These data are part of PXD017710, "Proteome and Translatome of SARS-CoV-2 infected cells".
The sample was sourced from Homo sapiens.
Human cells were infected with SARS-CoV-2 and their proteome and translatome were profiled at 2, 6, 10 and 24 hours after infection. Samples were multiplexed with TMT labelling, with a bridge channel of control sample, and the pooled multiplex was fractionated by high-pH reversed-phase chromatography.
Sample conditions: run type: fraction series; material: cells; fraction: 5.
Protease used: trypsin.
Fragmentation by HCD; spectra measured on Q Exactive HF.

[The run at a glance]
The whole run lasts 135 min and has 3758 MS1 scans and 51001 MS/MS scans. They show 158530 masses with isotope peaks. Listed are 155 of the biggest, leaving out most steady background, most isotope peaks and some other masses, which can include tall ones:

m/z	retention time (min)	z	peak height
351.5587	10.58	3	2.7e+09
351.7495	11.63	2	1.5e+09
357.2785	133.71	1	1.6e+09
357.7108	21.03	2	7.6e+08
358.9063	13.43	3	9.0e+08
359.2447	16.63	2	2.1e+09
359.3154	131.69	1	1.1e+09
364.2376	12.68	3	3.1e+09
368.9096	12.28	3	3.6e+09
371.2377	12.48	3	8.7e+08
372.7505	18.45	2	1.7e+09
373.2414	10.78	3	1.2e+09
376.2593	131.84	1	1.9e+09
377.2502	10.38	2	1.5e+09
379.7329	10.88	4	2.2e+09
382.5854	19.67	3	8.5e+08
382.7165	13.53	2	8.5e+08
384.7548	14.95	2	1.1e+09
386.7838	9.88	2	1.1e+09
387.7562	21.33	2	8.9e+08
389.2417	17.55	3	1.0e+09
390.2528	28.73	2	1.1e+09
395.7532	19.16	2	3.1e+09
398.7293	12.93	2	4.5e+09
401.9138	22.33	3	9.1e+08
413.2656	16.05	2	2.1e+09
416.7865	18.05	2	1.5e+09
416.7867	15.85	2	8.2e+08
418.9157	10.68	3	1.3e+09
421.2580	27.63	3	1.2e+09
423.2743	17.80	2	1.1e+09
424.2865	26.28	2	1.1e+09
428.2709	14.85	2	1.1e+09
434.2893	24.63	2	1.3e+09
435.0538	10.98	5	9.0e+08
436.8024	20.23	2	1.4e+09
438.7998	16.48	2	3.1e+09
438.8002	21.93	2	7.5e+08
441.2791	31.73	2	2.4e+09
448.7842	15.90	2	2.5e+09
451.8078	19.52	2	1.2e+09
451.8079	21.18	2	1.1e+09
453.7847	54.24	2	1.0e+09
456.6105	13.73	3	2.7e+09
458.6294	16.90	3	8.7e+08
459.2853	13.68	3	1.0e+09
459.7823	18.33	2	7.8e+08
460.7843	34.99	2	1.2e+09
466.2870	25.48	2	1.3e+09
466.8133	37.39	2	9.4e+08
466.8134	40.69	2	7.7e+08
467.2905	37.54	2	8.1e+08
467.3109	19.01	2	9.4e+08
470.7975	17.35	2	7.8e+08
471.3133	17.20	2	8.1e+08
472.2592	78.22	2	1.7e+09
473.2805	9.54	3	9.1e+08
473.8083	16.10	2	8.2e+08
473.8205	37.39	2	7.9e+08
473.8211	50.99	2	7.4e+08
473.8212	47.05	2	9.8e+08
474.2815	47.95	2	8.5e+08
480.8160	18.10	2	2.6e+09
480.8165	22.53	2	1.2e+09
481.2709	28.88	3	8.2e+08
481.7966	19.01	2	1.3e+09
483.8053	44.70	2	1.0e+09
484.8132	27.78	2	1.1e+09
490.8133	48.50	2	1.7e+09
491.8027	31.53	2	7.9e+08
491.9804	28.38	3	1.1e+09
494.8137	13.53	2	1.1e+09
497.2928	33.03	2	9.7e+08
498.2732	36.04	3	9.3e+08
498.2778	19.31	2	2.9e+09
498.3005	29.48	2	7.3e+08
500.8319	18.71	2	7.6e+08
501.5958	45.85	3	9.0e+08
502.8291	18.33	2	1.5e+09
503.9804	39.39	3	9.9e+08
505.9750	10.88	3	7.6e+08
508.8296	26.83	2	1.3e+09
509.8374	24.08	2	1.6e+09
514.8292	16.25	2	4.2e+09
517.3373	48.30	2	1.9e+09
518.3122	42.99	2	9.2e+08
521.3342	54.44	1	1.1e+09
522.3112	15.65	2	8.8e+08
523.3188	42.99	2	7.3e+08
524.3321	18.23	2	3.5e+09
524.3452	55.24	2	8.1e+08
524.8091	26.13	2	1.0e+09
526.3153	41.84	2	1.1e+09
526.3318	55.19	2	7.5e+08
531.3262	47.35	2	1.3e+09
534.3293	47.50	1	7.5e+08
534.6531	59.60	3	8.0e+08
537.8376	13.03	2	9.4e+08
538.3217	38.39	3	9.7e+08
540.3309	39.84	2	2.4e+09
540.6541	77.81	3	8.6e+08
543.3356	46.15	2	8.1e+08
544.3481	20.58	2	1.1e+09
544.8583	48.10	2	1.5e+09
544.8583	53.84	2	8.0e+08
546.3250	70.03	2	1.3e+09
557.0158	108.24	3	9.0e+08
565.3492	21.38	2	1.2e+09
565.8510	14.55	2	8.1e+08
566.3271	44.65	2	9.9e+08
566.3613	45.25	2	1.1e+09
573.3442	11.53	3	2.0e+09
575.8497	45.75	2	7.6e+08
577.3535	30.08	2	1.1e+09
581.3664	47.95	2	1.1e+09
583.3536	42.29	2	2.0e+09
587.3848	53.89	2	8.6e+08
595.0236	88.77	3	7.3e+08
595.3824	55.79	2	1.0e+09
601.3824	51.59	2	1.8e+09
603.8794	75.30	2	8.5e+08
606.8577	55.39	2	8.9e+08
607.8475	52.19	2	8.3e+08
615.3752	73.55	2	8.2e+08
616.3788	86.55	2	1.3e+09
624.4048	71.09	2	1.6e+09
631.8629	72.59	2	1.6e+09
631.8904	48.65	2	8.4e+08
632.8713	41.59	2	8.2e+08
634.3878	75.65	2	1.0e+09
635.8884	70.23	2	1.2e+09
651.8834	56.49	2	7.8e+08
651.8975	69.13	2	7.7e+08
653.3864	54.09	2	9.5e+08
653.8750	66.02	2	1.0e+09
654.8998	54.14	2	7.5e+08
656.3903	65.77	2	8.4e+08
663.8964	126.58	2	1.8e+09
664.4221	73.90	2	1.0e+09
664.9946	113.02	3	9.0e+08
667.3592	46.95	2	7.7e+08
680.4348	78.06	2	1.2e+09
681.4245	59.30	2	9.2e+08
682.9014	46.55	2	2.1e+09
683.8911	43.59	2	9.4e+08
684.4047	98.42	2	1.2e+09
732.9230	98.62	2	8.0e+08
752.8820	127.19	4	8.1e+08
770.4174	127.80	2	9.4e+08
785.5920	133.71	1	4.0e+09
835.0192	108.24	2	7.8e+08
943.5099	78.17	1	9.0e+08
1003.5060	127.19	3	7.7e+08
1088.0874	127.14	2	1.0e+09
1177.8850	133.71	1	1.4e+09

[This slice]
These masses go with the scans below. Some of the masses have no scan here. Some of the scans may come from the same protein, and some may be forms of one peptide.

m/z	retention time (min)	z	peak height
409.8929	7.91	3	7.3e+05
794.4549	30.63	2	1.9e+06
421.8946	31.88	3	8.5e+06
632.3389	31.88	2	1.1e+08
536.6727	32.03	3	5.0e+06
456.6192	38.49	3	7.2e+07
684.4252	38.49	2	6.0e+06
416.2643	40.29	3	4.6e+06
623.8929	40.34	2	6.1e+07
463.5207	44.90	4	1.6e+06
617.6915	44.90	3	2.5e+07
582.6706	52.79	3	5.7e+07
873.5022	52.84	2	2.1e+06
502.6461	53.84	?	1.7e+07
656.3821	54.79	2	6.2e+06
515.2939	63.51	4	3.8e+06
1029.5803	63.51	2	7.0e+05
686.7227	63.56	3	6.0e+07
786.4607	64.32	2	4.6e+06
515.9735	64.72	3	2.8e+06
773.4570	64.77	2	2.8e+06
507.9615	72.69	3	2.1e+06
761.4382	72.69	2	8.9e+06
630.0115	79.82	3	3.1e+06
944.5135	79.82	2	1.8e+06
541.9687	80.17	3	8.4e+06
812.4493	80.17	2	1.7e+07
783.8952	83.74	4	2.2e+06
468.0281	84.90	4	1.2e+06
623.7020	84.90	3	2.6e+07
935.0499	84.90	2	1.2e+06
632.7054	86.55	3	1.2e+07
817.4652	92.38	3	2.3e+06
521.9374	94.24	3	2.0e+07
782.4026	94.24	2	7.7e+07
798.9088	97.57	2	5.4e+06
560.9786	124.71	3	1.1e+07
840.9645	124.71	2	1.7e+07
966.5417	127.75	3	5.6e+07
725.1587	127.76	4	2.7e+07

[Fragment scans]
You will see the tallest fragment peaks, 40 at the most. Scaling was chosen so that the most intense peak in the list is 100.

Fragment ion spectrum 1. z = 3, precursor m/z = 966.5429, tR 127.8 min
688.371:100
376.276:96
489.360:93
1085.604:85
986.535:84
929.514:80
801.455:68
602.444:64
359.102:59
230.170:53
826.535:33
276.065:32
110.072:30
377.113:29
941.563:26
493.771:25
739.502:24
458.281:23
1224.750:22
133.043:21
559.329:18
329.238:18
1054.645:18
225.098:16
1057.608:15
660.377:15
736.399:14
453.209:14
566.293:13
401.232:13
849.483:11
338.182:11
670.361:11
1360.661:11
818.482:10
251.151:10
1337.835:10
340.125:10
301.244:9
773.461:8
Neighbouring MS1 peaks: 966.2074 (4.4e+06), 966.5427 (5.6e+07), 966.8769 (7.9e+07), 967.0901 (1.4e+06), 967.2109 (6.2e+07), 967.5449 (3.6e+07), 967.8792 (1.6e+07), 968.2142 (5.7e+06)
Assignment: [+229.1629]-VETELQGVC[+57.0215]DTVLGLLDSHLIK[+229.1629] (prob. 99%)
Protein: 14-3-3 protein sigma (SFN, P31947)
Peak identities: 110.072 -> imm. H | 133.043 -> imm. C(cam) | 225.098 -> int. SH | 230.170 -> tag ion | 251.151 -> int. HL | 276.065 -> int. C[+57.0215]D | 301.244 -> a1 | 329.238 -> b1 | 338.182 -> int. SHL | 340.125 -> int. DSH | 359.102 -> int. C[+57.0215]DT-H2O | 376.276 -> y1 | 377.113 -> int. C[+57.0215]DT | 453.209 -> int. LDSH | 458.281 -> b2 | 489.360 -> y2 | 559.329 -> b3 | 602.444 -> y3 | 660.377 -> a4 | 670.361 -> b4-H2O | 688.371 -> b4 | 739.502 -> y4 | 773.461 -> a5 | 801.455 -> b5 | 818.482 -> y13-NH3++ | 826.535 -> y5 | 929.514 -> b6 | 941.563 -> y6 | 986.535 -> b7 | 1054.645 -> y7 | 1057.608 -> a8 | 1085.604 -> b8 | 1224.750 -> y9 | 1337.835 -> y10 | 1360.661 -> b10

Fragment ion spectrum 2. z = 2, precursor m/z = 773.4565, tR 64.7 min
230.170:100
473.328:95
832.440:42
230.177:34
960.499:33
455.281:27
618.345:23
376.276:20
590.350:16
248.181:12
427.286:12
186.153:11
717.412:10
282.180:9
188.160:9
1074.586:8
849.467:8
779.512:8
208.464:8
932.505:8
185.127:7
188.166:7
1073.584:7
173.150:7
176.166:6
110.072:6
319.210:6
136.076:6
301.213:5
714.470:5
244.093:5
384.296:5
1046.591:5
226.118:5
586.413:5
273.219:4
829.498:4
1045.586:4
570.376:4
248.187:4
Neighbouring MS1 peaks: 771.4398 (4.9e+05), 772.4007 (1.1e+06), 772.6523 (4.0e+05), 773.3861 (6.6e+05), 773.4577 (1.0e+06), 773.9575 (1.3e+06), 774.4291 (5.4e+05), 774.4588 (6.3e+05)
Assignment: [+229.1629]-PQYVDQIPK[+229.1629] (prob. 99%)
Protein: ATP-binding cassette sub-family E member 1 (ABCE1, P61221)
Peak identities: 136.076 -> imm. Y | 230.170 -> tag ion | 244.093 -> int. DQ | 376.276 -> y1 | 427.286 -> a2 | 455.281 -> b2 | 473.328 -> y2 | 586.413 -> y3 | 590.350 -> a3 | 618.345 -> b3 | 714.470 -> y4 | 717.412 -> b4 | 829.498 -> y5 | 832.440 -> b5 | 932.505 -> a6 | 960.499 -> b6 | 1045.586 -> a7 | 1046.591 -> a7 isotope | 1073.584 -> b7 | 1074.586 -> b7 isotope

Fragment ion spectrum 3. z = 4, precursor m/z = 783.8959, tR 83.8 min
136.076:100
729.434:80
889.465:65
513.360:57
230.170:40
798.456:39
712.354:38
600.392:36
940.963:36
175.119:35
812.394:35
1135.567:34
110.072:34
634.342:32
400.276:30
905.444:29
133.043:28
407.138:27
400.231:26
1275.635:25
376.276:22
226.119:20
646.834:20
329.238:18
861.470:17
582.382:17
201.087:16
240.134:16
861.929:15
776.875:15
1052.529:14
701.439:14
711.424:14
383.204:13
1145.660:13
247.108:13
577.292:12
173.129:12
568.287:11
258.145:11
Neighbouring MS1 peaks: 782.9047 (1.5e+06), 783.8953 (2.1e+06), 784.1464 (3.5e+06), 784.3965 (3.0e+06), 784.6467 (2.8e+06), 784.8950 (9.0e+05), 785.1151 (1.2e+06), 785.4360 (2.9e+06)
Assignment: [+229.1629]-VALSEC[+57.0215]YTVASVAEMPQNYRPHPQR (prob. 99%)
Protein: E3 ubiquitin/ISG15 ligase TRIM25 (TRIM25, Q14258)
Peak identities: 110.072 -> imm. H | 133.043 -> imm. C(cam) | 136.076 -> imm. Y | 175.119 -> y1 | 201.087 -> int. AE | 226.119 -> int. PQ | 230.170 -> tag ion | 240.134 -> int. VAS-H2O | 258.145 -> int. VAS | 329.238 -> b1 | 383.204 -> y3-NH3 | 400.231 -> y3 | 400.276 -> b2 | 513.360 -> b3 | 582.382 -> b4-H2O | 600.392 -> b4 | 634.342 -> y5 | 646.834 -> y10++ | 701.439 -> a5 | 711.424 -> b5-H2O | 712.354 -> y11++ | 729.434 -> b5 | 776.875 -> y12++ | 812.394 -> y13++ | 861.470 -> a6 | 861.929 -> y14++ | 889.465 -> b6 | 905.444 -> y15++ | 940.963 -> y16++ | 1052.529 -> b7 | 1135.567 -> b8-H2O | 1275.635 -> y10-NH3

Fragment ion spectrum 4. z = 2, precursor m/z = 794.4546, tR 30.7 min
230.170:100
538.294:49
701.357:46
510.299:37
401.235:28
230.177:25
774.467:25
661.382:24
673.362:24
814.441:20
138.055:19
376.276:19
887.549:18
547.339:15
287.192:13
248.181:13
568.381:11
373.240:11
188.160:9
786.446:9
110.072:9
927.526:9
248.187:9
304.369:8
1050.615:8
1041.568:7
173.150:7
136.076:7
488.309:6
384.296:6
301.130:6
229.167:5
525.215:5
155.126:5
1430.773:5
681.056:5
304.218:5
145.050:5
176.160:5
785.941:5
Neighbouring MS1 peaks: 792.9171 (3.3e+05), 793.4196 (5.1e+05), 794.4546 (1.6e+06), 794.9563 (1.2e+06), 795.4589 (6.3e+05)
Assignment: [+229.1629]-GNHYILNGNK[+229.1629] (prob. 99%)
Protein: Isovaleryl-CoA dehydrogenase, mitochondrial (IVD, P26440)
Peak identities: 110.072 -> imm. H | 136.076 -> imm. Y | 230.170 -> tag ion | 287.192 -> b1 | 301.130 -> int. HY | 373.240 -> a2 | 376.276 -> y1 | 401.235 -> b2 | 510.299 -> a3 | 538.294 -> b3 | 547.339 -> y3 | 661.382 -> y4 | 673.362 -> a4 | 701.357 -> b4 | 774.467 -> y5 | 785.941 -> precursor-NH3++ | 786.446 -> a5 | 814.441 -> b5 | 887.549 -> y6 | 927.526 -> b6 | 1041.568 -> b7 | 1050.615 -> y7

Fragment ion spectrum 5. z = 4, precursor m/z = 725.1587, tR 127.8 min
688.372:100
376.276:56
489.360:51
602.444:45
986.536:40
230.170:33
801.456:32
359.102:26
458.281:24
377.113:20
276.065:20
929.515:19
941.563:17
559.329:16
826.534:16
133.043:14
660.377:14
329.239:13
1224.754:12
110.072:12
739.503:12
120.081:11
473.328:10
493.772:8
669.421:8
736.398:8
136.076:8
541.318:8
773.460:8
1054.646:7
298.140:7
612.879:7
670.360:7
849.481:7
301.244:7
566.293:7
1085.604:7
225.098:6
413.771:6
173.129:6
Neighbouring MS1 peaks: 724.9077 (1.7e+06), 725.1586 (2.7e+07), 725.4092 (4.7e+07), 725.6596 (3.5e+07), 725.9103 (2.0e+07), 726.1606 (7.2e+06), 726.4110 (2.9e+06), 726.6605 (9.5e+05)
The same neutral mass as scan 1, in a different charge state and at about the same time. The peaks in common include that scan's y1, y2, y3, y4, y5, y6, y7 and y9.
Assignment: [+229.1629]-VETELQGVC[+57.0215]DTVLGLLDSHLIK[+229.1629] (prob. 99%)
Protein: 14-3-3 protein sigma (SFN, P31947)
Peak identities: 110.072 -> imm. H | 133.043 -> imm. C(cam) | 225.098 -> int. SH | 230.170 -> tag ion | 276.065 -> int. C[+57.0215]D | 301.244 -> a1 | 329.239 -> b1 | 359.102 -> int. C[+57.0215]DT-H2O | 376.276 -> y1 | 377.113 -> int. C[+57.0215]DT | 413.771 -> y5++ | 458.281 -> b2 | 489.360 -> y2 | 541.318 -> b3-H2O | 559.329 -> b3 | 602.444 -> y3 | 612.879 -> y9++ | 660.377 -> a4 | 669.421 -> y10++ | 670.360 -> b4-H2O | 688.372 -> b4 | 739.503 -> y4 | 773.460 -> a5 | 801.456 -> b5 | 826.534 -> y5 | 929.515 -> b6 | 941.563 -> y6 | 986.536 -> b7 | 1054.646 -> y7 | 1085.604 -> b8 | 1224.754 -> y9

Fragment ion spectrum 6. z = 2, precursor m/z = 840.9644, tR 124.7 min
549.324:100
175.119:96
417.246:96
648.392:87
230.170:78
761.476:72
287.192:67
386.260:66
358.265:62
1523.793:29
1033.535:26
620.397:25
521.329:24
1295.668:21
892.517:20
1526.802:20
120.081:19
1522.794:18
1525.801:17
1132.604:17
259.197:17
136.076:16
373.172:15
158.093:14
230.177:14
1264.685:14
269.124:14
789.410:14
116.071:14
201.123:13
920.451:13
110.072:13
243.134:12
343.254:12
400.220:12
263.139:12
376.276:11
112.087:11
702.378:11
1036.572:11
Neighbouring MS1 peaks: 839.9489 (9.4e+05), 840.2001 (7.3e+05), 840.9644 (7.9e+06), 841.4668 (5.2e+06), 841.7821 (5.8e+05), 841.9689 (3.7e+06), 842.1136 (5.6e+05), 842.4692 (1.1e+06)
Assignment: [+229.1629]-GVYVLMSGLDLER (prob. 99%)
Protein: Isovaleryl-CoA dehydrogenase, mitochondrial (IVD, P26440)
Peak identities: 112.087 -> imm. R-NH3 | 136.076 -> imm. Y | 158.093 -> y1-NH3 | 175.119 -> y1 | 230.170 -> tag ion | 243.134 -> int. LE | 259.197 -> a1 | 263.139 -> int. VY | 287.192 -> b1 | 358.265 -> a2 | 373.172 -> int. SGLD | 386.260 -> b2 | 400.220 -> y3-NH3 | 417.246 -> y3 | 521.329 -> a3 | 549.324 -> b3 | 620.397 -> a4 | 648.392 -> b4 | 702.378 -> y6 | 761.476 -> b5 | 789.410 -> y7 | 892.517 -> b6 | 920.451 -> y8 | 1033.535 -> y9 | 1036.572 -> b8 | 1132.604 -> y10 | 1264.685 -> b10 | 1295.668 -> y11

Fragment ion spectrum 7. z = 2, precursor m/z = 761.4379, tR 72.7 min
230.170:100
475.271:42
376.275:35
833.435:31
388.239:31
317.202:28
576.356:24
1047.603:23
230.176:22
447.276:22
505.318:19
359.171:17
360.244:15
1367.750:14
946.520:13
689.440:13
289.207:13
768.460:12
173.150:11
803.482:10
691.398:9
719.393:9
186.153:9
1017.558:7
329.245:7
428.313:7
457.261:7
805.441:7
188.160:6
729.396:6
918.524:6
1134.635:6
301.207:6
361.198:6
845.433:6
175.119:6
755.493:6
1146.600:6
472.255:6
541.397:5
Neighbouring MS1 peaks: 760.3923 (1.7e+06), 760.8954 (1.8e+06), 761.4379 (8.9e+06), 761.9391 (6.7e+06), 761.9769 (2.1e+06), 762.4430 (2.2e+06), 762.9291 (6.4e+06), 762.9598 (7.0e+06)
Assignment: [+229.1629]-SASPFNLAEK[+229.1629] (prob. 99%)
Protein: Proteasome adapter and scaffold protein ECM29 (ECPAS, Q5VYK3)
Peak identities: 230.170 -> tag ion | 289.207 -> a1 | 317.202 -> b1 | 359.171 -> int. PFN | 360.244 -> a2 | 376.275 -> y1 | 388.239 -> b2 | 447.276 -> a3 | 457.261 -> b3-H2O | 472.255 -> int. PFNL | 475.271 -> b3 | 505.318 -> y2 | 576.356 -> y3 | 689.440 -> y4 | 691.398 -> a5 | 719.393 -> b5 | 803.482 -> y5 | 805.441 -> a6 | 833.435 -> b6 | 918.524 -> a7 | 946.520 -> b7 | 1017.558 -> b8 | 1047.603 -> y7 | 1134.635 -> y8 | 1146.600 -> b9

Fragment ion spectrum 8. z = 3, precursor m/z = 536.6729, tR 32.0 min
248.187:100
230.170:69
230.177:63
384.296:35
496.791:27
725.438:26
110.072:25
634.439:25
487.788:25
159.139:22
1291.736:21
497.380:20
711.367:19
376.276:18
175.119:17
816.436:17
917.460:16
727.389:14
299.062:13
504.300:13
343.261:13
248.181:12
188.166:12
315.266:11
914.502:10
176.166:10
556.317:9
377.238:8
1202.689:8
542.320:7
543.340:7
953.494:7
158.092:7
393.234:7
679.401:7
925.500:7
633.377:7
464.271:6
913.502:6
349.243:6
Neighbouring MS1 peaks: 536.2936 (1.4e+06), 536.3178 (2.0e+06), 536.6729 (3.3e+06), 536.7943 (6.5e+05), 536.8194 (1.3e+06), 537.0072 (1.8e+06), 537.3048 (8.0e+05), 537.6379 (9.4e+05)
Assignment: unknown

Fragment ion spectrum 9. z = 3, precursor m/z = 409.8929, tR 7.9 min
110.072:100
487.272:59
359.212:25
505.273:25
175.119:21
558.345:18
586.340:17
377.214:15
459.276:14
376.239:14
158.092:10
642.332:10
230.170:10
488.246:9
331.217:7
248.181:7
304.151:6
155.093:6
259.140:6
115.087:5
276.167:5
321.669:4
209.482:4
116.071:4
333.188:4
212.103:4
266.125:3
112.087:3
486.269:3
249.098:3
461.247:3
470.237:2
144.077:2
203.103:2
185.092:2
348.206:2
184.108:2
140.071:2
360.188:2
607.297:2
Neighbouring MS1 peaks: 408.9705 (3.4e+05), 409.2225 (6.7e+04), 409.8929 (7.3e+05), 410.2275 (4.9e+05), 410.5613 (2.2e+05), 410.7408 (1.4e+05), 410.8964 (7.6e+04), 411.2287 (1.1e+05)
Assignment: [+229.1629]-EQVHQTTR (prob. 99%)
Protein: Keratin, type I cytoskeletal 17 (KRT17, Q04695) (or a close relative), a common contaminant
Peak identities: 110.072 -> imm. H | 112.087 -> imm. R-NH3 | 158.092 -> y1-NH3 | 175.119 -> y1 | 185.092 -> int. TT-H2O | 203.103 -> int. TT | 230.170 -> tag ion | 259.140 -> y2-NH3 | 266.125 -> int. HQ | 276.167 -> y2 | 321.669 -> y5++ | 331.217 -> a1 | 359.212 -> b1 | 360.188 -> y3-NH3 | 377.214 -> y3 | 459.276 -> a2 | 487.272 -> b2 | 488.246 -> y4-NH3 | 505.273 -> y4 | 558.345 -> a3 | 586.340 -> b3 | 642.332 -> y5

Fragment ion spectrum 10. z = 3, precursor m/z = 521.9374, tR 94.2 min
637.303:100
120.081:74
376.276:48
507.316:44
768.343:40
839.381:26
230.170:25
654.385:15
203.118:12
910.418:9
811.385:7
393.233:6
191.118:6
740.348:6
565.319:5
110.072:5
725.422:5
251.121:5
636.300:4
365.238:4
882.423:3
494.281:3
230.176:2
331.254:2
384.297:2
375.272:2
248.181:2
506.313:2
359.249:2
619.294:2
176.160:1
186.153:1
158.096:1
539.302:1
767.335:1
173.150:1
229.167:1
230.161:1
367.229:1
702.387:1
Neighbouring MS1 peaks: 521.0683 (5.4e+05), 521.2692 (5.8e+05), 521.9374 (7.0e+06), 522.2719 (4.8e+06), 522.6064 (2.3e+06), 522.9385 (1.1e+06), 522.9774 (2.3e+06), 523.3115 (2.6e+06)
Assignment: [+229.1629]-YEDMAAFMK[+229.1629] (prob. 99%)
Protein: 14-3-3 protein sigma (SFN, P31947)
Peak identities: 120.081 -> imm. F | 230.170 -> tag ion | 359.249 -> y1-NH3 | 365.238 -> a1 | 376.276 -> y1 | 393.233 -> b1 | 494.281 -> a2 | 507.316 -> y2 | 619.294 -> b3-H2O | 637.303 -> b3 | 654.385 -> y3 | 725.422 -> y4 | 740.348 -> a4 | 768.343 -> b4 | 811.385 -> a5 | 839.381 -> b5 | 882.423 -> a6 | 910.418 -> b6

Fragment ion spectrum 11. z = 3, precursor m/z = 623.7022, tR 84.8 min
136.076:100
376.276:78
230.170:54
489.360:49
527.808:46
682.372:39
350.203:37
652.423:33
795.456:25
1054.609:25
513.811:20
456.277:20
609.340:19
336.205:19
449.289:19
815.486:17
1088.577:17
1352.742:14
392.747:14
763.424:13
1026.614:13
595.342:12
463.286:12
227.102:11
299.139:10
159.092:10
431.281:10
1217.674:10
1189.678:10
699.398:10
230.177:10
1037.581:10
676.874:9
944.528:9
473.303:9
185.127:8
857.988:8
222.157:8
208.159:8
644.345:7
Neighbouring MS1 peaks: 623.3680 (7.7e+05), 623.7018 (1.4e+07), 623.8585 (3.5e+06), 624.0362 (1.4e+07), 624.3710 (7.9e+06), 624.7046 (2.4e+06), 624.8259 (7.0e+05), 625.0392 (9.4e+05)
Assignment: [+229.1629]-SRPELLEYYIK[+229.1629] (prob. 99%)
Protein: E3 ubiquitin/ISG15 ligase TRIM25 (TRIM25, Q14258)
Peak identities: 136.076 -> imm. Y | 227.102 -> int. PE | 230.170 -> tag ion | 350.203 -> b4++ | 376.276 -> y1 | 456.277 -> b2-NH3 | 463.286 -> b6++ | 473.303 -> b2 | 489.360 -> y2 | 527.808 -> b7++ | 609.340 -> b8++ | 652.423 -> y3 | 682.372 -> b4-NH3 | 699.398 -> b4 | 795.456 -> b5-NH3 | 815.486 -> y4 | 944.528 -> y5 | 1026.614 -> a7 | 1037.581 -> b7-NH3 | 1054.609 -> b7 | 1189.678 -> a8 | 1217.674 -> b8

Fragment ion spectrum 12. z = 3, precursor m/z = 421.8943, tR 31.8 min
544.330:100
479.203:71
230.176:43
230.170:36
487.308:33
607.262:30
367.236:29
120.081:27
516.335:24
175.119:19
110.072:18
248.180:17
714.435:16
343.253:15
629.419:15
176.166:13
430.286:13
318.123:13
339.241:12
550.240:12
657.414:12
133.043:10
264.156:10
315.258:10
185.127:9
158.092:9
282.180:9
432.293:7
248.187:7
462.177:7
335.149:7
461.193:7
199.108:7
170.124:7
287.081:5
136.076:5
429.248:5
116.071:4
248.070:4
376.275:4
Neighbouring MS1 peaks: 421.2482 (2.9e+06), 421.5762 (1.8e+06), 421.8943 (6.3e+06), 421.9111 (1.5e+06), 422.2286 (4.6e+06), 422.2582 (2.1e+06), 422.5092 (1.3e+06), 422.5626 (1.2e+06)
Assignment: [+229.1629]-LSGGLGAGSC[+57.0215]R (prob. 99%)
Protein: Keratin, type I cytoskeletal 17 (KRT17, Q04695) (or a close relative), a common contaminant
Peak identities: 133.043 -> imm. C(cam) | 158.092 -> y1-NH3 | 175.119 -> y1 | 230.170 -> tag ion | 248.070 -> int. SC[+57.0215] | 315.258 -> a1 | 318.123 -> y2-NH3 | 335.149 -> y2 | 343.253 -> b1 | 430.286 -> b2 | 461.193 -> y4-H2O | 462.177 -> y4-NH3 | 479.203 -> y4 | 487.308 -> b3 | 516.335 -> a4 | 544.330 -> b4 | 550.240 -> y5 | 607.262 -> y6 | 629.419 -> a5 | 657.414 -> b5 | 714.435 -> b6

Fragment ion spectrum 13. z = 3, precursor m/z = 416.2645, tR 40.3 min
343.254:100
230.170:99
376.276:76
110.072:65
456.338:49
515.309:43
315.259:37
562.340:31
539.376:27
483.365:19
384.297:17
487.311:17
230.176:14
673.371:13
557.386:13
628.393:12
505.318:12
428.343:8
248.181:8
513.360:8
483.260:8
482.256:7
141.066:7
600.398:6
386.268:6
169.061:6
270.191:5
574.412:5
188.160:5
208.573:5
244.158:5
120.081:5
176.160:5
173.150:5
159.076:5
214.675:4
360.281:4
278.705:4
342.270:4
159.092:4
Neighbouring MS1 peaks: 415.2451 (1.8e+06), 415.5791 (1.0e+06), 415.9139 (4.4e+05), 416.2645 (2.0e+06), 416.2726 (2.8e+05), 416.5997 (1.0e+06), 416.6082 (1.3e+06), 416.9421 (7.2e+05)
Assignment: [+229.1629]-IITQGEK[+229.1629] (prob. 99%)
Protein: cAMP-dependent protein kinase type II-alpha regulatory subunit (PRKAR2A, P13861)
Peak identities: 230.170 -> tag ion | 244.158 -> y2-H2O++ | 315.259 -> a1 | 343.254 -> b1 | 376.276 -> y1 | 428.343 -> a2 | 456.338 -> b2 | 487.311 -> y2-H2O | 505.318 -> y2 | 539.376 -> b3-H2O | 557.386 -> b3 | 562.340 -> y3 | 673.371 -> y4-NH3

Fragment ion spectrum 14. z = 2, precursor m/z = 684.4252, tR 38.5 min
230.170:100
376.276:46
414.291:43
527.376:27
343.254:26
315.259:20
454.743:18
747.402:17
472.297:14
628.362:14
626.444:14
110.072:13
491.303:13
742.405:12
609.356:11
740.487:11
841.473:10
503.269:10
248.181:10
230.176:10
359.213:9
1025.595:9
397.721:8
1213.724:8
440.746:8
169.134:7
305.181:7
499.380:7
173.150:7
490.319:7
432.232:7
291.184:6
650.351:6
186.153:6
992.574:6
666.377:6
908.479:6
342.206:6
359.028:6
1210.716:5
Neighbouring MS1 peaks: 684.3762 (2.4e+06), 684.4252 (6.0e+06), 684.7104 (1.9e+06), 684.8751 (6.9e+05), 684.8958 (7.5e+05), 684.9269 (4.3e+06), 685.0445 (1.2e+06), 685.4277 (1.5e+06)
Assignment: [+229.1629]-IAIVNHDK[+229.1629] (prob. 99%)
Protein: ATP-binding cassette sub-family E member 1 (ABCE1, P61221)
Peak identities: 110.072 -> imm. H | 230.170 -> tag ion | 315.259 -> a1 | 343.254 -> b1 | 376.276 -> y1 | 414.291 -> b2 | 491.303 -> y2 | 499.380 -> a3 | 527.376 -> b3 | 626.444 -> b4 | 628.362 -> y3 | 740.487 -> b5 | 742.405 -> y4 | 841.473 -> y5 | 992.574 -> b7 | 1025.595 -> y7

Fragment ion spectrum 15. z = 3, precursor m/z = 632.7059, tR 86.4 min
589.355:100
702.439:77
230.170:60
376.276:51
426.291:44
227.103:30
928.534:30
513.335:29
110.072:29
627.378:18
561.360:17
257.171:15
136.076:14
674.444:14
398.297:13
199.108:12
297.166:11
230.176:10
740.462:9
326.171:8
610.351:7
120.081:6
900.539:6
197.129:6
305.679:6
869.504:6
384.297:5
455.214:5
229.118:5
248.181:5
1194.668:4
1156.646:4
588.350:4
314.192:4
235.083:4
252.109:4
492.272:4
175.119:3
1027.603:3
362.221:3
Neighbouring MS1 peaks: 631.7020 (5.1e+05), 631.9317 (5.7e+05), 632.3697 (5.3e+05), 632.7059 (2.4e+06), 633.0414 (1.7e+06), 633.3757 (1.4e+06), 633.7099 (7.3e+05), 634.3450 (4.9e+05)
Assignment: [+229.1629]-PVYIPEVELNHK[+229.1629] (prob. 99%)
Protein: E3 ubiquitin/ISG15 ligase TRIM25 (TRIM25, Q14258)
Peak identities: 110.072 -> imm. H | 136.076 -> imm. Y | 199.108 -> int. PE-CO | 227.103 -> int. PE | 229.118 -> int. EV | 230.170 -> tag ion | 252.109 -> int. NH | 257.171 -> y2++ | 305.679 -> y3-NH3++ | 314.192 -> y3++ | 326.171 -> int. PEV | 362.221 -> y4-NH3++ | 376.276 -> y1 | 398.297 -> a2 | 426.291 -> b2 | 455.214 -> int. PEVE | 513.335 -> y2 | 561.360 -> a3 | 589.355 -> b3 | 610.351 -> y3-NH3 | 627.378 -> y3 | 674.444 -> a4 | 702.439 -> b4 | 740.462 -> y4 | 869.504 -> y5 | 900.539 -> a6 | 928.534 -> b6 | 1027.603 -> b7 | 1156.646 -> b8 | 1194.668 -> y8

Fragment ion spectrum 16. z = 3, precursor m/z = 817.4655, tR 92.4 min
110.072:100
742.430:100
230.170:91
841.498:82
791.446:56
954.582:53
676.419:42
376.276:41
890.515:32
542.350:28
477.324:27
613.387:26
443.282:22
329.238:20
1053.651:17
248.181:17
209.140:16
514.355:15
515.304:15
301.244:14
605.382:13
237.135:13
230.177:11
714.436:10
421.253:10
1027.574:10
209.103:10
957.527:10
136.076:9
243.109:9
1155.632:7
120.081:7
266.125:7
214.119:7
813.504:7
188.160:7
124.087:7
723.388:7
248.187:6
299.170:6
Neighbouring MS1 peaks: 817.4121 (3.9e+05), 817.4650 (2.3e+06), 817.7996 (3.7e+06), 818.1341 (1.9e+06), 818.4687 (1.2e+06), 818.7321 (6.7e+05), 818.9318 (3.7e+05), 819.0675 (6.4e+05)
Assignment: [+229.1629]-VNVAEVLVNQGAHVDAQTK[+229.1629] (prob. 99%)
Protein: Ankyrin-3 (ANK3, Q12955)
Peak identities: 110.072 -> imm. H | 209.103 -> int. AH | 209.140 -> int. HV-CO | 214.119 -> int. NV | 230.170 -> tag ion | 237.135 -> int. HV | 243.109 -> int. NQ | 266.125 -> int. GAH | 301.244 -> a1 | 329.238 -> b1 | 376.276 -> y1 | 443.282 -> b2 | 477.324 -> y2 | 514.355 -> a3 | 542.350 -> b3 | 605.382 -> y3 | 613.387 -> b4 | 676.419 -> y4 | 714.436 -> a5 | 742.430 -> b5 | 791.446 -> y5 | 813.504 -> a6 | 841.498 -> b6 | 890.515 -> y6 | 954.582 -> b7 | 1027.574 -> y7 | 1053.651 -> b8 | 1155.632 -> y9

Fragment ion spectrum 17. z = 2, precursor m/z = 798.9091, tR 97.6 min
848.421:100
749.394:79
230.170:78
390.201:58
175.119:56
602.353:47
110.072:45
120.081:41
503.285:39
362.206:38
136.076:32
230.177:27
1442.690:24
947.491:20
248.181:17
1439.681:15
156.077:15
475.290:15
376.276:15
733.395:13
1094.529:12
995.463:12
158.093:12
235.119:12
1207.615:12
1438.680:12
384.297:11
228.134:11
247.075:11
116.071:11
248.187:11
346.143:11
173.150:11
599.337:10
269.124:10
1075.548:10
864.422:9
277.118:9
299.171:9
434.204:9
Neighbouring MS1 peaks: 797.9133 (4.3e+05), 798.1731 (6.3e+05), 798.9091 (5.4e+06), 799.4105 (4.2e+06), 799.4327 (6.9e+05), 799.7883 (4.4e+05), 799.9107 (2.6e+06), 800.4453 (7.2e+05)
Assignment: [+229.1629]-C[+57.0215]LVMDVQAFER (prob. 99%)
Protein: cAMP-dependent protein kinase type II-alpha regulatory subunit (PRKAR2A, P13861)
Peak identities: 120.081 -> imm. F | 158.093 -> y1-NH3 | 175.119 -> y1 | 228.134 -> int. VQ | 230.170 -> tag ion | 247.075 -> int. MD | 277.118 -> int. FE | 299.171 -> int. VQA | 346.143 -> int. VMD | 362.206 -> a1 | 390.201 -> b1 | 434.204 -> y3-NH3 | 475.290 -> a2 | 503.285 -> b2 | 602.353 -> b3 | 733.395 -> b4 | 749.394 -> y6 | 848.421 -> b5 | 864.422 -> y7 | 947.491 -> b6 | 995.463 -> y8 | 1075.548 -> b7 | 1094.529 -> y9 | 1207.615 -> y10

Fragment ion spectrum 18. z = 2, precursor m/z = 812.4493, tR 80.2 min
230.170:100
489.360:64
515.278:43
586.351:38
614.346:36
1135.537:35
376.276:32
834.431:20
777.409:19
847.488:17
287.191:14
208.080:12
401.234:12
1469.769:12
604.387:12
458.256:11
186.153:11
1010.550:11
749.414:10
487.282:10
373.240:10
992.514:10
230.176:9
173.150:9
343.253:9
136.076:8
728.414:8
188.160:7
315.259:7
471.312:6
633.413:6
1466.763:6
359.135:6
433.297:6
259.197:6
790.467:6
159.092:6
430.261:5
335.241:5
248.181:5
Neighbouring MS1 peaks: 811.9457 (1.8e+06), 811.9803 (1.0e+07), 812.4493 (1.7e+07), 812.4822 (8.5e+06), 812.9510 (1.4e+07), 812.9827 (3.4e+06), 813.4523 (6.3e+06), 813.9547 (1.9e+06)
Assignment: [+229.1629]-GNGGVYGWDLK[+229.1629] (prob. 99%)
Protein: Dolichol-phosphate mannosyltransferase subunit 1 (DPM1, O60762)
Peak identities: 136.076 -> imm. Y | 159.092 -> imm. W | 230.170 -> tag ion | 259.197 -> a1 | 287.191 -> b1 | 359.135 -> int. GWD | 373.240 -> a2 | 376.276 -> y1 | 401.234 -> b2 | 430.261 -> a3 | 458.256 -> b3 | 487.282 -> a4 | 489.360 -> y2 | 515.278 -> b4 | 586.351 -> a5 | 604.387 -> y3 | 614.346 -> b5 | 749.414 -> a6 | 777.409 -> b6 | 790.467 -> y4 | 834.431 -> b7 | 847.488 -> y5 | 1010.550 -> y6 | 1135.537 -> b9

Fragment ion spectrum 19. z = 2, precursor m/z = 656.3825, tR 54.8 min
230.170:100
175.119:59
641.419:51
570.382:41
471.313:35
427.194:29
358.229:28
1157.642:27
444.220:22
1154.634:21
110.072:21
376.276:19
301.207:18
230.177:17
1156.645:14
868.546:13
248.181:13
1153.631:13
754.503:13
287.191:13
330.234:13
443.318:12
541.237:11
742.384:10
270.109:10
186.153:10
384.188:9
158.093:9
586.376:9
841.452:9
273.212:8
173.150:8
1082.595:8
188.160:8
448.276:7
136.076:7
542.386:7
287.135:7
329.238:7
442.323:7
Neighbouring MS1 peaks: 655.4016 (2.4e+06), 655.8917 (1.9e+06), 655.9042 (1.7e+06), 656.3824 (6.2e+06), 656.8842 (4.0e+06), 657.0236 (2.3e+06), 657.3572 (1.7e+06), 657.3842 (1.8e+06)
Assignment: [+229.1629]-GALVAINPGDR (prob. 99%)
Protein: Thiopurine S-methyltransferase (TPMT, P51580)
Peak identities: 158.093 -> y1-NH3 | 175.119 -> y1 | 230.170 -> tag ion | 270.109 -> int. PGD | 287.191 -> b1 | 330.234 -> a2 | 358.229 -> b2 | 427.194 -> y4-NH3 | 443.318 -> a3 | 444.220 -> y4 | 471.313 -> b3 | 541.237 -> y5-NH3 | 542.386 -> a4 | 570.382 -> b4 | 641.419 -> b5 | 742.384 -> y7 | 754.503 -> b6 | 841.452 -> y8 | 868.546 -> b7

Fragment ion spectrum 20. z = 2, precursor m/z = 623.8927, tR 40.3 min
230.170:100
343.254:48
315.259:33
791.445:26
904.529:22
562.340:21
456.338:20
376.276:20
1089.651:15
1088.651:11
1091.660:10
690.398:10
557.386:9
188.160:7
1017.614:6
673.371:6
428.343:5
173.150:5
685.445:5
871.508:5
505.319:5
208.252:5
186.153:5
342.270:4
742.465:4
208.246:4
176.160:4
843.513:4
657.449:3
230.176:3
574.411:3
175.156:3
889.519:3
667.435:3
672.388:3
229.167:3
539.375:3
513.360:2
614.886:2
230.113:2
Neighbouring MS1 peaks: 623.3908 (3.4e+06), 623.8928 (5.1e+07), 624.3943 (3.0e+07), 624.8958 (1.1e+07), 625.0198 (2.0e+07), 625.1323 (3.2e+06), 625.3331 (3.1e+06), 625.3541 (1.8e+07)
The same neutral mass as scan 13, at another charge and at about the same time. Recurring here: that scan's b1, b2, b3, y1, y2 and y3.
Assignment: [+229.1629]-IITQGEK[+229.1629] (prob. 99%)
Protein: cAMP-dependent protein kinase type II-alpha regulatory subunit (PRKAR2A, P13861)
Peak identities: 230.113 -> int. TQ | 230.170 -> tag ion | 315.259 -> a1 | 343.254 -> b1 | 376.276 -> y1 | 428.343 -> a2 | 456.338 -> b2 | 505.319 -> y2 | 539.375 -> b3-H2O | 557.386 -> b3 | 562.340 -> y3 | 614.886 -> precursor-H2O++ | 657.449 -> a4 | 667.435 -> b4-H2O | 672.388 -> y4-H2O | 673.371 -> y4-NH3 | 685.445 -> b4 | 690.398 -> y4 | 742.465 -> b5 | 791.445 -> y5 | 843.513 -> a6 | 871.508 -> b6 | 904.529 -> y6

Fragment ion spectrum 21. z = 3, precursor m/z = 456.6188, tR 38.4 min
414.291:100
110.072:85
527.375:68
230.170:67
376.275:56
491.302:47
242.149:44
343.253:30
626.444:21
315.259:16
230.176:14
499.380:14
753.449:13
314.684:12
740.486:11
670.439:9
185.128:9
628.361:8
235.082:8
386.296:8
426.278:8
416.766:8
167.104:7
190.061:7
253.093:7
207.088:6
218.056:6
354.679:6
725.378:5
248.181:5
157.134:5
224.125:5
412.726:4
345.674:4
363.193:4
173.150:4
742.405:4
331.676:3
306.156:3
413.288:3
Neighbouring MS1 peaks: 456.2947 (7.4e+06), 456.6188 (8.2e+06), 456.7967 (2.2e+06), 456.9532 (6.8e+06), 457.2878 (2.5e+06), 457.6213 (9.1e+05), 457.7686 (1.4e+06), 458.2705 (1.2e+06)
Same neutral mass as scan 14, at another charge and at about the same time. The peaks in common include scan 14's b2, b3, b4, b5, y1, y2, y3 and y4.
Assignment: [+229.1629]-IAIVNHDK[+229.1629] (prob. 99%)
Protein: ATP-binding cassette sub-family E member 1 (ABCE1, P61221)
Peak identities: 110.072 -> imm. H | 157.134 -> int. AI-CO | 185.128 -> int. AI | 230.170 -> tag ion | 253.093 -> int. HD | 314.684 -> y3++ | 315.259 -> a1 | 343.253 -> b1 | 363.193 -> y4-NH3++ | 376.275 -> y1 | 386.296 -> a2 | 412.726 -> y5-NH3++ | 414.291 -> b2 | 491.302 -> y2 | 499.380 -> a3 | 527.375 -> b3 | 626.444 -> b4 | 628.361 -> y3 | 725.378 -> y4-NH3 | 740.486 -> b5 | 742.405 -> y4

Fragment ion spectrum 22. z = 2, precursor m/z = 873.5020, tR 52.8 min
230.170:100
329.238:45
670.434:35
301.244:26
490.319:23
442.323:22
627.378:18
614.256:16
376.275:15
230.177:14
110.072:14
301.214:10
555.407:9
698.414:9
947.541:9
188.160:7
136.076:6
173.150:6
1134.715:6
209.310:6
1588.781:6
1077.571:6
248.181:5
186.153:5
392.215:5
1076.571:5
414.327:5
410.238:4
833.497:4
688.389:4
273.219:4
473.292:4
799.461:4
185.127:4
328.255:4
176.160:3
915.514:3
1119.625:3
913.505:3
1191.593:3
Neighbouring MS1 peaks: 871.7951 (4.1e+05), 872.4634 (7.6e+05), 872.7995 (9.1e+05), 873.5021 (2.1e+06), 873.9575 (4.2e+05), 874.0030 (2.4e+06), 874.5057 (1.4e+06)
Assignment: [+229.1629]-VILDYNTAHNK[+229.1629] (prob. 99%)
Protein: E3 ubiquitin/ISG15 ligase TRIM25 (TRIM25, Q14258)
Peak identities: 110.072 -> imm. H | 136.076 -> imm. Y | 230.170 -> tag ion | 301.244 -> a1 | 329.238 -> b1 | 376.275 -> y1 | 414.327 -> a2 | 442.323 -> b2 | 473.292 -> y2-NH3 | 490.319 -> y2 | 555.407 -> b3 | 627.378 -> y3 | 670.434 -> b4 | 698.414 -> y4 | 799.461 -> y5 | 833.497 -> b5 | 913.505 -> y6 | 947.541 -> b6 | 1076.571 -> y7 | 1077.571 -> y7 isotope | 1119.625 -> b8 | 1191.593 -> y8

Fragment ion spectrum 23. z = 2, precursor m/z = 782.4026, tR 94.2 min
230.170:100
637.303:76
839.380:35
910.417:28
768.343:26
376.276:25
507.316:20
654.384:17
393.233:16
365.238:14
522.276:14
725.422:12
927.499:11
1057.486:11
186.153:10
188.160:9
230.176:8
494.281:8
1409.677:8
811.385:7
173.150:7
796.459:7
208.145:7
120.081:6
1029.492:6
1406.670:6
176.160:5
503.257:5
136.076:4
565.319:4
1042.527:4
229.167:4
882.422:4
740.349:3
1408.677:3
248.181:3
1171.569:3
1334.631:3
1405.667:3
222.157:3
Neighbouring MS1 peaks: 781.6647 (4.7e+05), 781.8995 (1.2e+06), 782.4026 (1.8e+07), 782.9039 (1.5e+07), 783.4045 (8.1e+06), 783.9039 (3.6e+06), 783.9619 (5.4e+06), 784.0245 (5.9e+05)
Same neutral mass as scan 10, in a different charge state and at about the same time. Recurring here: that scan's b3, b4, b5, b6, y1, y2, y3 and y4.
Assignment: [+229.1629]-YEDMAAFMK[+229.1629] (prob. 99%)
Protein: 14-3-3 protein sigma (SFN, P31947)
Peak identities: 120.081 -> imm. F | 136.076 -> imm. Y | 230.170 -> tag ion | 365.238 -> a1 | 376.276 -> y1 | 393.233 -> b1 | 494.281 -> a2 | 507.316 -> y2 | 522.276 -> b2 | 637.303 -> b3 | 654.384 -> y3 | 725.422 -> y4 | 740.349 -> a4 | 768.343 -> b4 | 796.459 -> y5 | 811.385 -> a5 | 839.380 -> b5 | 882.422 -> a6 | 910.417 -> b6 | 927.499 -> y6 | 1029.492 -> a7 | 1042.527 -> y7 | 1057.486 -> b7 | 1171.569 -> y8

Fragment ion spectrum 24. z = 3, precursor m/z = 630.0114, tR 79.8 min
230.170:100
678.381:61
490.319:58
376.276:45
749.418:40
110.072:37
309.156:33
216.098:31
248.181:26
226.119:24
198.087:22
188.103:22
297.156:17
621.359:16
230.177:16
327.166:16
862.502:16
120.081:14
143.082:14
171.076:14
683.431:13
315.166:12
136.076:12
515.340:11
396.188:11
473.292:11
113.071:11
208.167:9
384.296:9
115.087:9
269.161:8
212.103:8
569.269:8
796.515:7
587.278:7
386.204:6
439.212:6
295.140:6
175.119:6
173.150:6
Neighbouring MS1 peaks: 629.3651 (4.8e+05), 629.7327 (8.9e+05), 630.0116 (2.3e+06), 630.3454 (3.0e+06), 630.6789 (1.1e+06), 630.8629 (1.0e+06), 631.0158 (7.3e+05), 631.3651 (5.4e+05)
Assignment: NTVANSPQTLLAGMNK[+229.1629] (prob. 99%)
Protein: ATP-binding cassette sub-family E member 1 (ABCE1, P61221)
Peak identities: 188.103 -> a2 | 198.087 -> b2-H2O | 216.098 -> b2 | 226.119 -> int. PQ | 230.170 -> tag ion | 297.156 -> b3-H2O | 309.156 -> int. PQT-H2O | 315.166 -> b3 | 327.166 -> int. PQT | 376.276 -> y1 | 386.204 -> b4 | 473.292 -> y2-NH3 | 490.319 -> y2 | 569.269 -> b6-H2O | 587.278 -> b6 | 621.359 -> y3 | 678.381 -> y4 | 749.418 -> y5 | 862.502 -> y6

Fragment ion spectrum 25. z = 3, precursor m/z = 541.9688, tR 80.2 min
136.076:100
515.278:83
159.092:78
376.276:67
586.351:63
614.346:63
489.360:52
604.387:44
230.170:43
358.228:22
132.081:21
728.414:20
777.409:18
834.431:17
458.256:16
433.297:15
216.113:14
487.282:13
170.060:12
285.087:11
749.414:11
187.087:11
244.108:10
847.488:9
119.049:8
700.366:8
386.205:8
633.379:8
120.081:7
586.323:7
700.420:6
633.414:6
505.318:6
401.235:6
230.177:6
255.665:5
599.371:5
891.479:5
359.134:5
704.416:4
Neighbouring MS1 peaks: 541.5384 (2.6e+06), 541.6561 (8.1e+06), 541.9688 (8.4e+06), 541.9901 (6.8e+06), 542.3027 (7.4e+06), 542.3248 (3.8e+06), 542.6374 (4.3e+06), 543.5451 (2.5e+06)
Same neutral mass as scan 18, at another charge and at about the same time. Shared peaks include that scan's b4, b5, b6, b7, y1, y2, y3 and y5.
Assignment: [+229.1629]-GNGGVYGWDLK[+229.1629] (prob. 99%)
Protein: Dolichol-phosphate mannosyltransferase subunit 1 (DPM1, O60762)
Peak identities: 136.076 -> imm. Y | 159.092 -> imm. W | 216.113 -> int. GW-CO | 230.170 -> tag ion | 244.108 -> int. GW | 359.134 -> int. GWD | 376.276 -> y1 | 401.235 -> b2 | 458.256 -> b3 | 487.282 -> a4 | 489.360 -> y2 | 515.278 -> b4 | 586.351 -> a5 | 604.387 -> y3 | 614.346 -> b5 | 749.414 -> a6 | 777.409 -> b6 | 834.431 -> b7 | 847.488 -> y5
Probably mixed in: [+229.1629]-LQAGEYVSLGK[+229.1629] (3+, m/z 541.66): 433.297 -> y2 | 599.371 -> b4 | 633.414 -> y4 | 728.414 -> b5 | 891.479 -> b6

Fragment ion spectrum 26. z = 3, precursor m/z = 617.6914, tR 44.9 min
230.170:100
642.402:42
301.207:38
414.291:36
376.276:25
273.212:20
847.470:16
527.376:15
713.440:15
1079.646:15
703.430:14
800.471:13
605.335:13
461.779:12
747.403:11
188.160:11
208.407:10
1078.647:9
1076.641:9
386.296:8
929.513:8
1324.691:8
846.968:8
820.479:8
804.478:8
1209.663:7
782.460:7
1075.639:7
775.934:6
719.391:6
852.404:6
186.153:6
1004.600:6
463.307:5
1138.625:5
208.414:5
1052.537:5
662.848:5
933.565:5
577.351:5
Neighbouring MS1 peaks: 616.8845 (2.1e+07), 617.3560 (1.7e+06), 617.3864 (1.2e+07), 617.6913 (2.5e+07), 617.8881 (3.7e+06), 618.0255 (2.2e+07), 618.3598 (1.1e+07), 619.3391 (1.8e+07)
Assignment: [+229.1629]-ALLDASETTSTRK[+229.1629] (prob. 99%)
Protein: E3 ubiquitin/ISG15 ligase TRIM25 (TRIM25, Q14258)
Peak identities: 230.170 -> tag ion | 273.212 -> a1 | 301.207 -> b1 | 376.276 -> y1 | 386.296 -> a2 | 414.291 -> b2 | 461.779 -> y6++ | 527.376 -> b3 | 605.335 -> y9++ | 642.402 -> b4 | 662.848 -> y10++ | 703.430 -> y4-NH3 | 713.440 -> b5 | 719.391 -> y11++ | 775.934 -> y12++ | 782.460 -> b6-H2O | 800.471 -> b6 | 804.478 -> y5-NH3 | 929.513 -> b7 | 1138.625 -> y8 | 1209.663 -> y9 | 1324.691 -> y10

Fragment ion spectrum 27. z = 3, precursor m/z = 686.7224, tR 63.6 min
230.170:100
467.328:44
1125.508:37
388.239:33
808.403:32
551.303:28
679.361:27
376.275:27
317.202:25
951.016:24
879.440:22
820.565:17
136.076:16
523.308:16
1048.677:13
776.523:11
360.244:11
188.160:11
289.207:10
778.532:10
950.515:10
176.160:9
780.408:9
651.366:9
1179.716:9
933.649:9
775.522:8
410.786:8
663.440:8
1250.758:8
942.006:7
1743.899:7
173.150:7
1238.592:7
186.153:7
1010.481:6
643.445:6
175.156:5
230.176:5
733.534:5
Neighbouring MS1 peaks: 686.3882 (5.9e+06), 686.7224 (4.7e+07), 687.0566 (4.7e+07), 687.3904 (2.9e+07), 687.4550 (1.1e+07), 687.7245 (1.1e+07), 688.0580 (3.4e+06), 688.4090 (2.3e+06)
Assignment: [+229.1629]-SAYQEAMDISK[+229.1629]K[+229.1629] (prob. 99%)
Protein: 14-3-3 protein sigma (SFN, P31947)
Peak identities: 136.076 -> imm. Y | 230.170 -> tag ion | 289.207 -> a1 | 317.202 -> b1 | 360.244 -> a2 | 376.275 -> y1 | 388.239 -> b2 | 410.786 -> y3++ | 467.328 -> y4++ | 523.308 -> a3 | 551.303 -> b3 | 651.366 -> a4 | 679.361 -> b4 | 733.534 -> y2 | 780.408 -> a5 | 808.403 -> b5 | 820.565 -> y3 | 879.440 -> b6 | 933.649 -> y4 | 1010.481 -> b7 | 1048.677 -> y5 | 1125.508 -> b8 | 1179.716 -> y6 | 1238.592 -> b9 | 1250.758 -> y7

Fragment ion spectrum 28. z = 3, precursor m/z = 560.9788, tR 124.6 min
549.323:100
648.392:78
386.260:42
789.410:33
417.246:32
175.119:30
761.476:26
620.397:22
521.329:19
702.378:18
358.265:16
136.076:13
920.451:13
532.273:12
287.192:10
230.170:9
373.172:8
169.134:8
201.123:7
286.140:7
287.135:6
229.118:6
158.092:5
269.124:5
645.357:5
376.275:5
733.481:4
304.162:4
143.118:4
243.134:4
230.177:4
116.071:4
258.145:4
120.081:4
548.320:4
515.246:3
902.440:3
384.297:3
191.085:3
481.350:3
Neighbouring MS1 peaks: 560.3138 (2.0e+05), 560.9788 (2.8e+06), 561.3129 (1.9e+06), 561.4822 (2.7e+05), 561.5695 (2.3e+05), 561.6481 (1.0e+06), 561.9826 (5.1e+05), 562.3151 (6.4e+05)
Same neutral mass as scan 6, in a different charge state and at about the same time. Shared peaks include that scan's b3, b4, b5, y1, y3, y6, y7 and y8.
Assignment: [+229.1629]-GVYVLMSGLDLER (prob. 99%)
Protein: Isovaleryl-CoA dehydrogenase, mitochondrial (IVD, P26440)
Peak identities: 136.076 -> imm. Y | 158.092 -> y1-NH3 | 175.119 -> y1 | 201.123 -> int. LD-CO | 229.118 -> int. LD | 230.170 -> tag ion | 243.134 -> int. LE | 258.145 -> int. SGL | 286.140 -> int. GLD | 287.135 -> y2-NH3 | 287.192 -> b1 | 304.162 -> y2 | 358.265 -> a2 | 373.172 -> int. SGLD | 386.260 -> b2 | 417.246 -> y3 | 515.246 -> y4-NH3 | 521.329 -> a3 | 532.273 -> y4 | 549.323 -> b3 | 620.397 -> a4 | 645.357 -> y5 | 648.392 -> b4 | 702.378 -> y6 | 733.481 -> a5 | 761.476 -> b5 | 789.410 -> y7 | 902.440 -> y8-H2O | 920.451 -> y8

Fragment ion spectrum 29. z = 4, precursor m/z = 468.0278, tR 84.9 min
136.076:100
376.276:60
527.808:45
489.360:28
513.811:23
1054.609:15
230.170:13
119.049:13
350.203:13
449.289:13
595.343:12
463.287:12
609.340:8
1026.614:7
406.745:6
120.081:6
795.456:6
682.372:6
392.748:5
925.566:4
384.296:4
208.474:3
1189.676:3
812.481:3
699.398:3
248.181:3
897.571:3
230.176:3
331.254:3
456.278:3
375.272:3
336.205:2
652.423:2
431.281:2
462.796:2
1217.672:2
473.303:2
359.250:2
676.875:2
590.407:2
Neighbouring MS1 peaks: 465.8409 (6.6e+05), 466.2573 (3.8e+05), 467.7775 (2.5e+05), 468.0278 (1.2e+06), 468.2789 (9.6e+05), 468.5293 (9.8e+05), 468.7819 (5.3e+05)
Same neutral mass as scan 11, in a different charge state and at about the same time. Recurring here: scan 11's b6++, b7, b7++, b8, b8++, y1, y2 and y3.
Assignment: [+229.1629]-SRPELLEYYIK[+229.1629] (prob. 99%)
Protein: E3 ubiquitin/ISG15 ligase TRIM25 (TRIM25, Q14258)
Peak identities: 136.076 -> imm. Y | 230.170 -> tag ion | 350.203 -> b4++ | 359.250 -> y1-NH3 | 376.276 -> y1 | 406.745 -> b5++ | 456.278 -> b2-NH3 | 463.287 -> b6++ | 473.303 -> b2 | 489.360 -> y2 | 527.808 -> b7++ | 609.340 -> b8++ | 652.423 -> y3 | 682.372 -> b4-NH3 | 699.398 -> b4 | 795.456 -> b5-NH3 | 812.481 -> b5 | 897.571 -> a6 | 925.566 -> b6 | 1026.614 -> a7 | 1054.609 -> b7 | 1189.676 -> a8 | 1217.672 -> b8

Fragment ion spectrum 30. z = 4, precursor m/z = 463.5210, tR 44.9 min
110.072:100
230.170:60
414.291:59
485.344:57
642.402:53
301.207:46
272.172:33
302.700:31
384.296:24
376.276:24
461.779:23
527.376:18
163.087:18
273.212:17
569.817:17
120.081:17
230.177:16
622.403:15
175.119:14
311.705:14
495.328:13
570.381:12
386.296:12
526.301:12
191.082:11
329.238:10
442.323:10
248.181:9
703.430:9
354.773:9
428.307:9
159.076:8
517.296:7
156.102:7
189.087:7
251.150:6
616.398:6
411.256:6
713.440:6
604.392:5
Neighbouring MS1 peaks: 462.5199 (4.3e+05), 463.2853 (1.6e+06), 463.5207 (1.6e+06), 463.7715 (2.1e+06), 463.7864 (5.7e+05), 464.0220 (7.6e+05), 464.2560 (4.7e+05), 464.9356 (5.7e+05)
The same neutral mass as scan 26, at another charge and at about the same time. Shared peaks include that scan's b1, b2, b3, b4, b5, y1 and y6++.
Assignment: [+229.1629]-ALLDASETTSTRK[+229.1629] (prob. 99%)
Protein: E3 ubiquitin/ISG15 ligase TRIM25 (TRIM25, Q14258)
Peak identities: 230.170 -> tag ion | 273.212 -> a1 | 301.207 -> b1 | 376.276 -> y1 | 386.296 -> a2 | 411.256 -> y5++ | 414.291 -> b2 | 461.779 -> y6++ | 517.296 -> y7-H2O++ | 526.301 -> y7++ | 527.376 -> b3 | 569.817 -> y8++ | 616.398 -> y3-NH3 | 642.402 -> b4 | 703.430 -> y4-NH3 | 713.440 -> b5

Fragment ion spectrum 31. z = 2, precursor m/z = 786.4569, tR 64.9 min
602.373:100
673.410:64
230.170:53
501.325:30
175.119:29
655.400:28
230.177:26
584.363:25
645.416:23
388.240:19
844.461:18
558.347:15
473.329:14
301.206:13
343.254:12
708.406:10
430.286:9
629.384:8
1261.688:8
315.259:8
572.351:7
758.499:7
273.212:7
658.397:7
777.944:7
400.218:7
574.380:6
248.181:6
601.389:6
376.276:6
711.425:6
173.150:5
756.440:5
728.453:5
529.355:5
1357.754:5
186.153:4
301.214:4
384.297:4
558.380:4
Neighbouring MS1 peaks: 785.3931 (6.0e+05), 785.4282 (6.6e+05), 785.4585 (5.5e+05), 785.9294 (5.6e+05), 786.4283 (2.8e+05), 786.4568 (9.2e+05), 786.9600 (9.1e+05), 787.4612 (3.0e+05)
Assignment: [+229.1629]-LSVEADINGLRR (prob. 99%)
Protein: Keratin, type I cytoskeletal 17 (KRT17, Q04695) (or a close relative), a common contaminant
Peak identities: 175.119 -> y1 | 230.170 -> tag ion | 315.259 -> a1 | 343.254 -> b1 | 430.286 -> b2 | 501.325 -> y4 | 529.355 -> b3 | 658.397 -> b4 | 711.425 -> b5-H2O | 728.453 -> y6 | 777.944 -> precursor-NH3++ | 844.461 -> b6

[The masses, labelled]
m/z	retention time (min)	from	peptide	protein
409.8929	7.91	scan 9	[+229.1629]-EQVHQTTR	KRT17 (or a close relative), a contaminant
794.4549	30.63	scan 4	[+229.1629]-GNHYILNGNK[+229.1629]	IVD
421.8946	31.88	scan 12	[+229.1629]-LSGGLGAGSC[+57.0215]R	KRT17 (or a close relative), a contaminant
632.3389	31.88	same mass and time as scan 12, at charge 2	[+229.1629]-LSGGLGAGSC[+57.0215]R	KRT17 (or a close relative), a contaminant
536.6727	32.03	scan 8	not assigned	-
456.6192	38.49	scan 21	[+229.1629]-IAIVNHDK[+229.1629]	ABCE1
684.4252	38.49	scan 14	[+229.1629]-IAIVNHDK[+229.1629]	ABCE1
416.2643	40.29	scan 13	[+229.1629]-IITQGEK[+229.1629]	PRKAR2A
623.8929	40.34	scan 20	[+229.1629]-IITQGEK[+229.1629]	PRKAR2A
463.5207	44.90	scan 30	[+229.1629]-ALLDASETTSTRK[+229.1629]	TRIM25
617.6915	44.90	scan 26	[+229.1629]-ALLDASETTSTRK[+229.1629]	TRIM25
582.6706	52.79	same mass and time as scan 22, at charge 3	[+229.1629]-VILDYNTAHNK[+229.1629]	TRIM25
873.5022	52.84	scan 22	[+229.1629]-VILDYNTAHNK[+229.1629]	TRIM25
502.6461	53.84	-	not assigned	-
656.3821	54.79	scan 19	[+229.1629]-GALVAINPGDR	TPMT
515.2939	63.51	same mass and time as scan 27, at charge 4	[+229.1629]-SAYQEAMDISK[+229.1629]K[+229.1629]	SFN
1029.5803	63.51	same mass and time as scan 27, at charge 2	[+229.1629]-SAYQEAMDISK[+229.1629]K[+229.1629]	SFN
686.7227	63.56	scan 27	[+229.1629]-SAYQEAMDISK[+229.1629]K[+229.1629]	SFN
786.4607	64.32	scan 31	[+229.1629]-LSVEADINGLRR	KRT17 (or a close relative), a contaminant
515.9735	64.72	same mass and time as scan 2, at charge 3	[+229.1629]-PQYVDQIPK[+229.1629]	ABCE1
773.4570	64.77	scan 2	[+229.1629]-PQYVDQIPK[+229.1629]	ABCE1
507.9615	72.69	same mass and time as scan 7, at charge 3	[+229.1629]-SASPFNLAEK[+229.1629]	ECPAS
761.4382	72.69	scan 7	[+229.1629]-SASPFNLAEK[+229.1629]	ECPAS
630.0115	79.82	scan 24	NTVANSPQTLLAGMNK[+229.1629]	ABCE1
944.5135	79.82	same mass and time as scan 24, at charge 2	NTVANSPQTLLAGMNK[+229.1629]	ABCE1
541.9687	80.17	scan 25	[+229.1629]-GNGGVYGWDLK[+229.1629]	DPM1
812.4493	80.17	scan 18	[+229.1629]-GNGGVYGWDLK[+229.1629]	DPM1
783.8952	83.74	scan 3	[+229.1629]-VALSEC[+57.0215]YTVASVAEMPQNYRPHPQR	TRIM25
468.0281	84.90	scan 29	[+229.1629]-SRPELLEYYIK[+229.1629]	TRIM25
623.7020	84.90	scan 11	[+229.1629]-SRPELLEYYIK[+229.1629]	TRIM25
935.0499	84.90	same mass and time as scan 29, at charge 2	[+229.1629]-SRPELLEYYIK[+229.1629]	TRIM25
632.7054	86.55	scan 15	[+229.1629]-PVYIPEVELNHK[+229.1629]	TRIM25
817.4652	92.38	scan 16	[+229.1629]-VNVAEVLVNQGAHVDAQTK[+229.1629]	ANK3
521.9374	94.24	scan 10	[+229.1629]-YEDMAAFMK[+229.1629]	SFN
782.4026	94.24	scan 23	[+229.1629]-YEDMAAFMK[+229.1629]	SFN
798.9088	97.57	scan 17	[+229.1629]-C[+57.0215]LVMDVQAFER	PRKAR2A
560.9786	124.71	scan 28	[+229.1629]-GVYVLMSGLDLER	IVD
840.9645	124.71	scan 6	[+229.1629]-GVYVLMSGLDLER	IVD
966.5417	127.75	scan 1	[+229.1629]-VETELQGVC[+57.0215]DTVLGLLDSHLIK[+229.1629]	SFN
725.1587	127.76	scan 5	[+229.1629]-VETELQGVC[+57.0215]DTVLGLLDSHLIK[+229.1629]	SFN

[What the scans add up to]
- Scans 1, 5, 10, 23 and 27: 3 peptides of 14-3-3 protein sigma (SFN, P31947). These scans cover residues 19-27, 88-109 and 149-160 of its 248 residues.
- Scans 2, 14, 21 and 24: 3 peptides of ATP-binding cassette sub-family E member 1 (ABCE1, P61221). These scans cover residues 8-15, 170-178 and 542-557 of its 599 residues.
- Scans 3, 11, 15, 22, 26, 29 and 30: 5 peptides of E3 ubiquitin/ISG15 ligase TRIM25 (TRIM25, Q14258). These scans cover residues 250-262, 321-332 and 448-494 of its 630 residues.
- Scans 4, 6 and 28: 2 peptides of Isovaleryl-CoA dehydrogenase, mitochondrial (IVD, P26440). These scans cover residues 187-196 and 275-287 of its 426 residues.
- Scans 9, 12 and 31: 3 peptides of Keratin, type I cytoskeletal 17 (KRT17, Q04695), a common contaminant. These scans cover residues 31-41, 181-192 and 425-432 of its 432 residues.
- Scans 13, 17 and 20: 2 peptides of cAMP-dependent protein kinase type II-alpha regulatory subunit (PRKAR2A, P13861). These scans cover residues 288-294 and 359-369 of its 404 residues.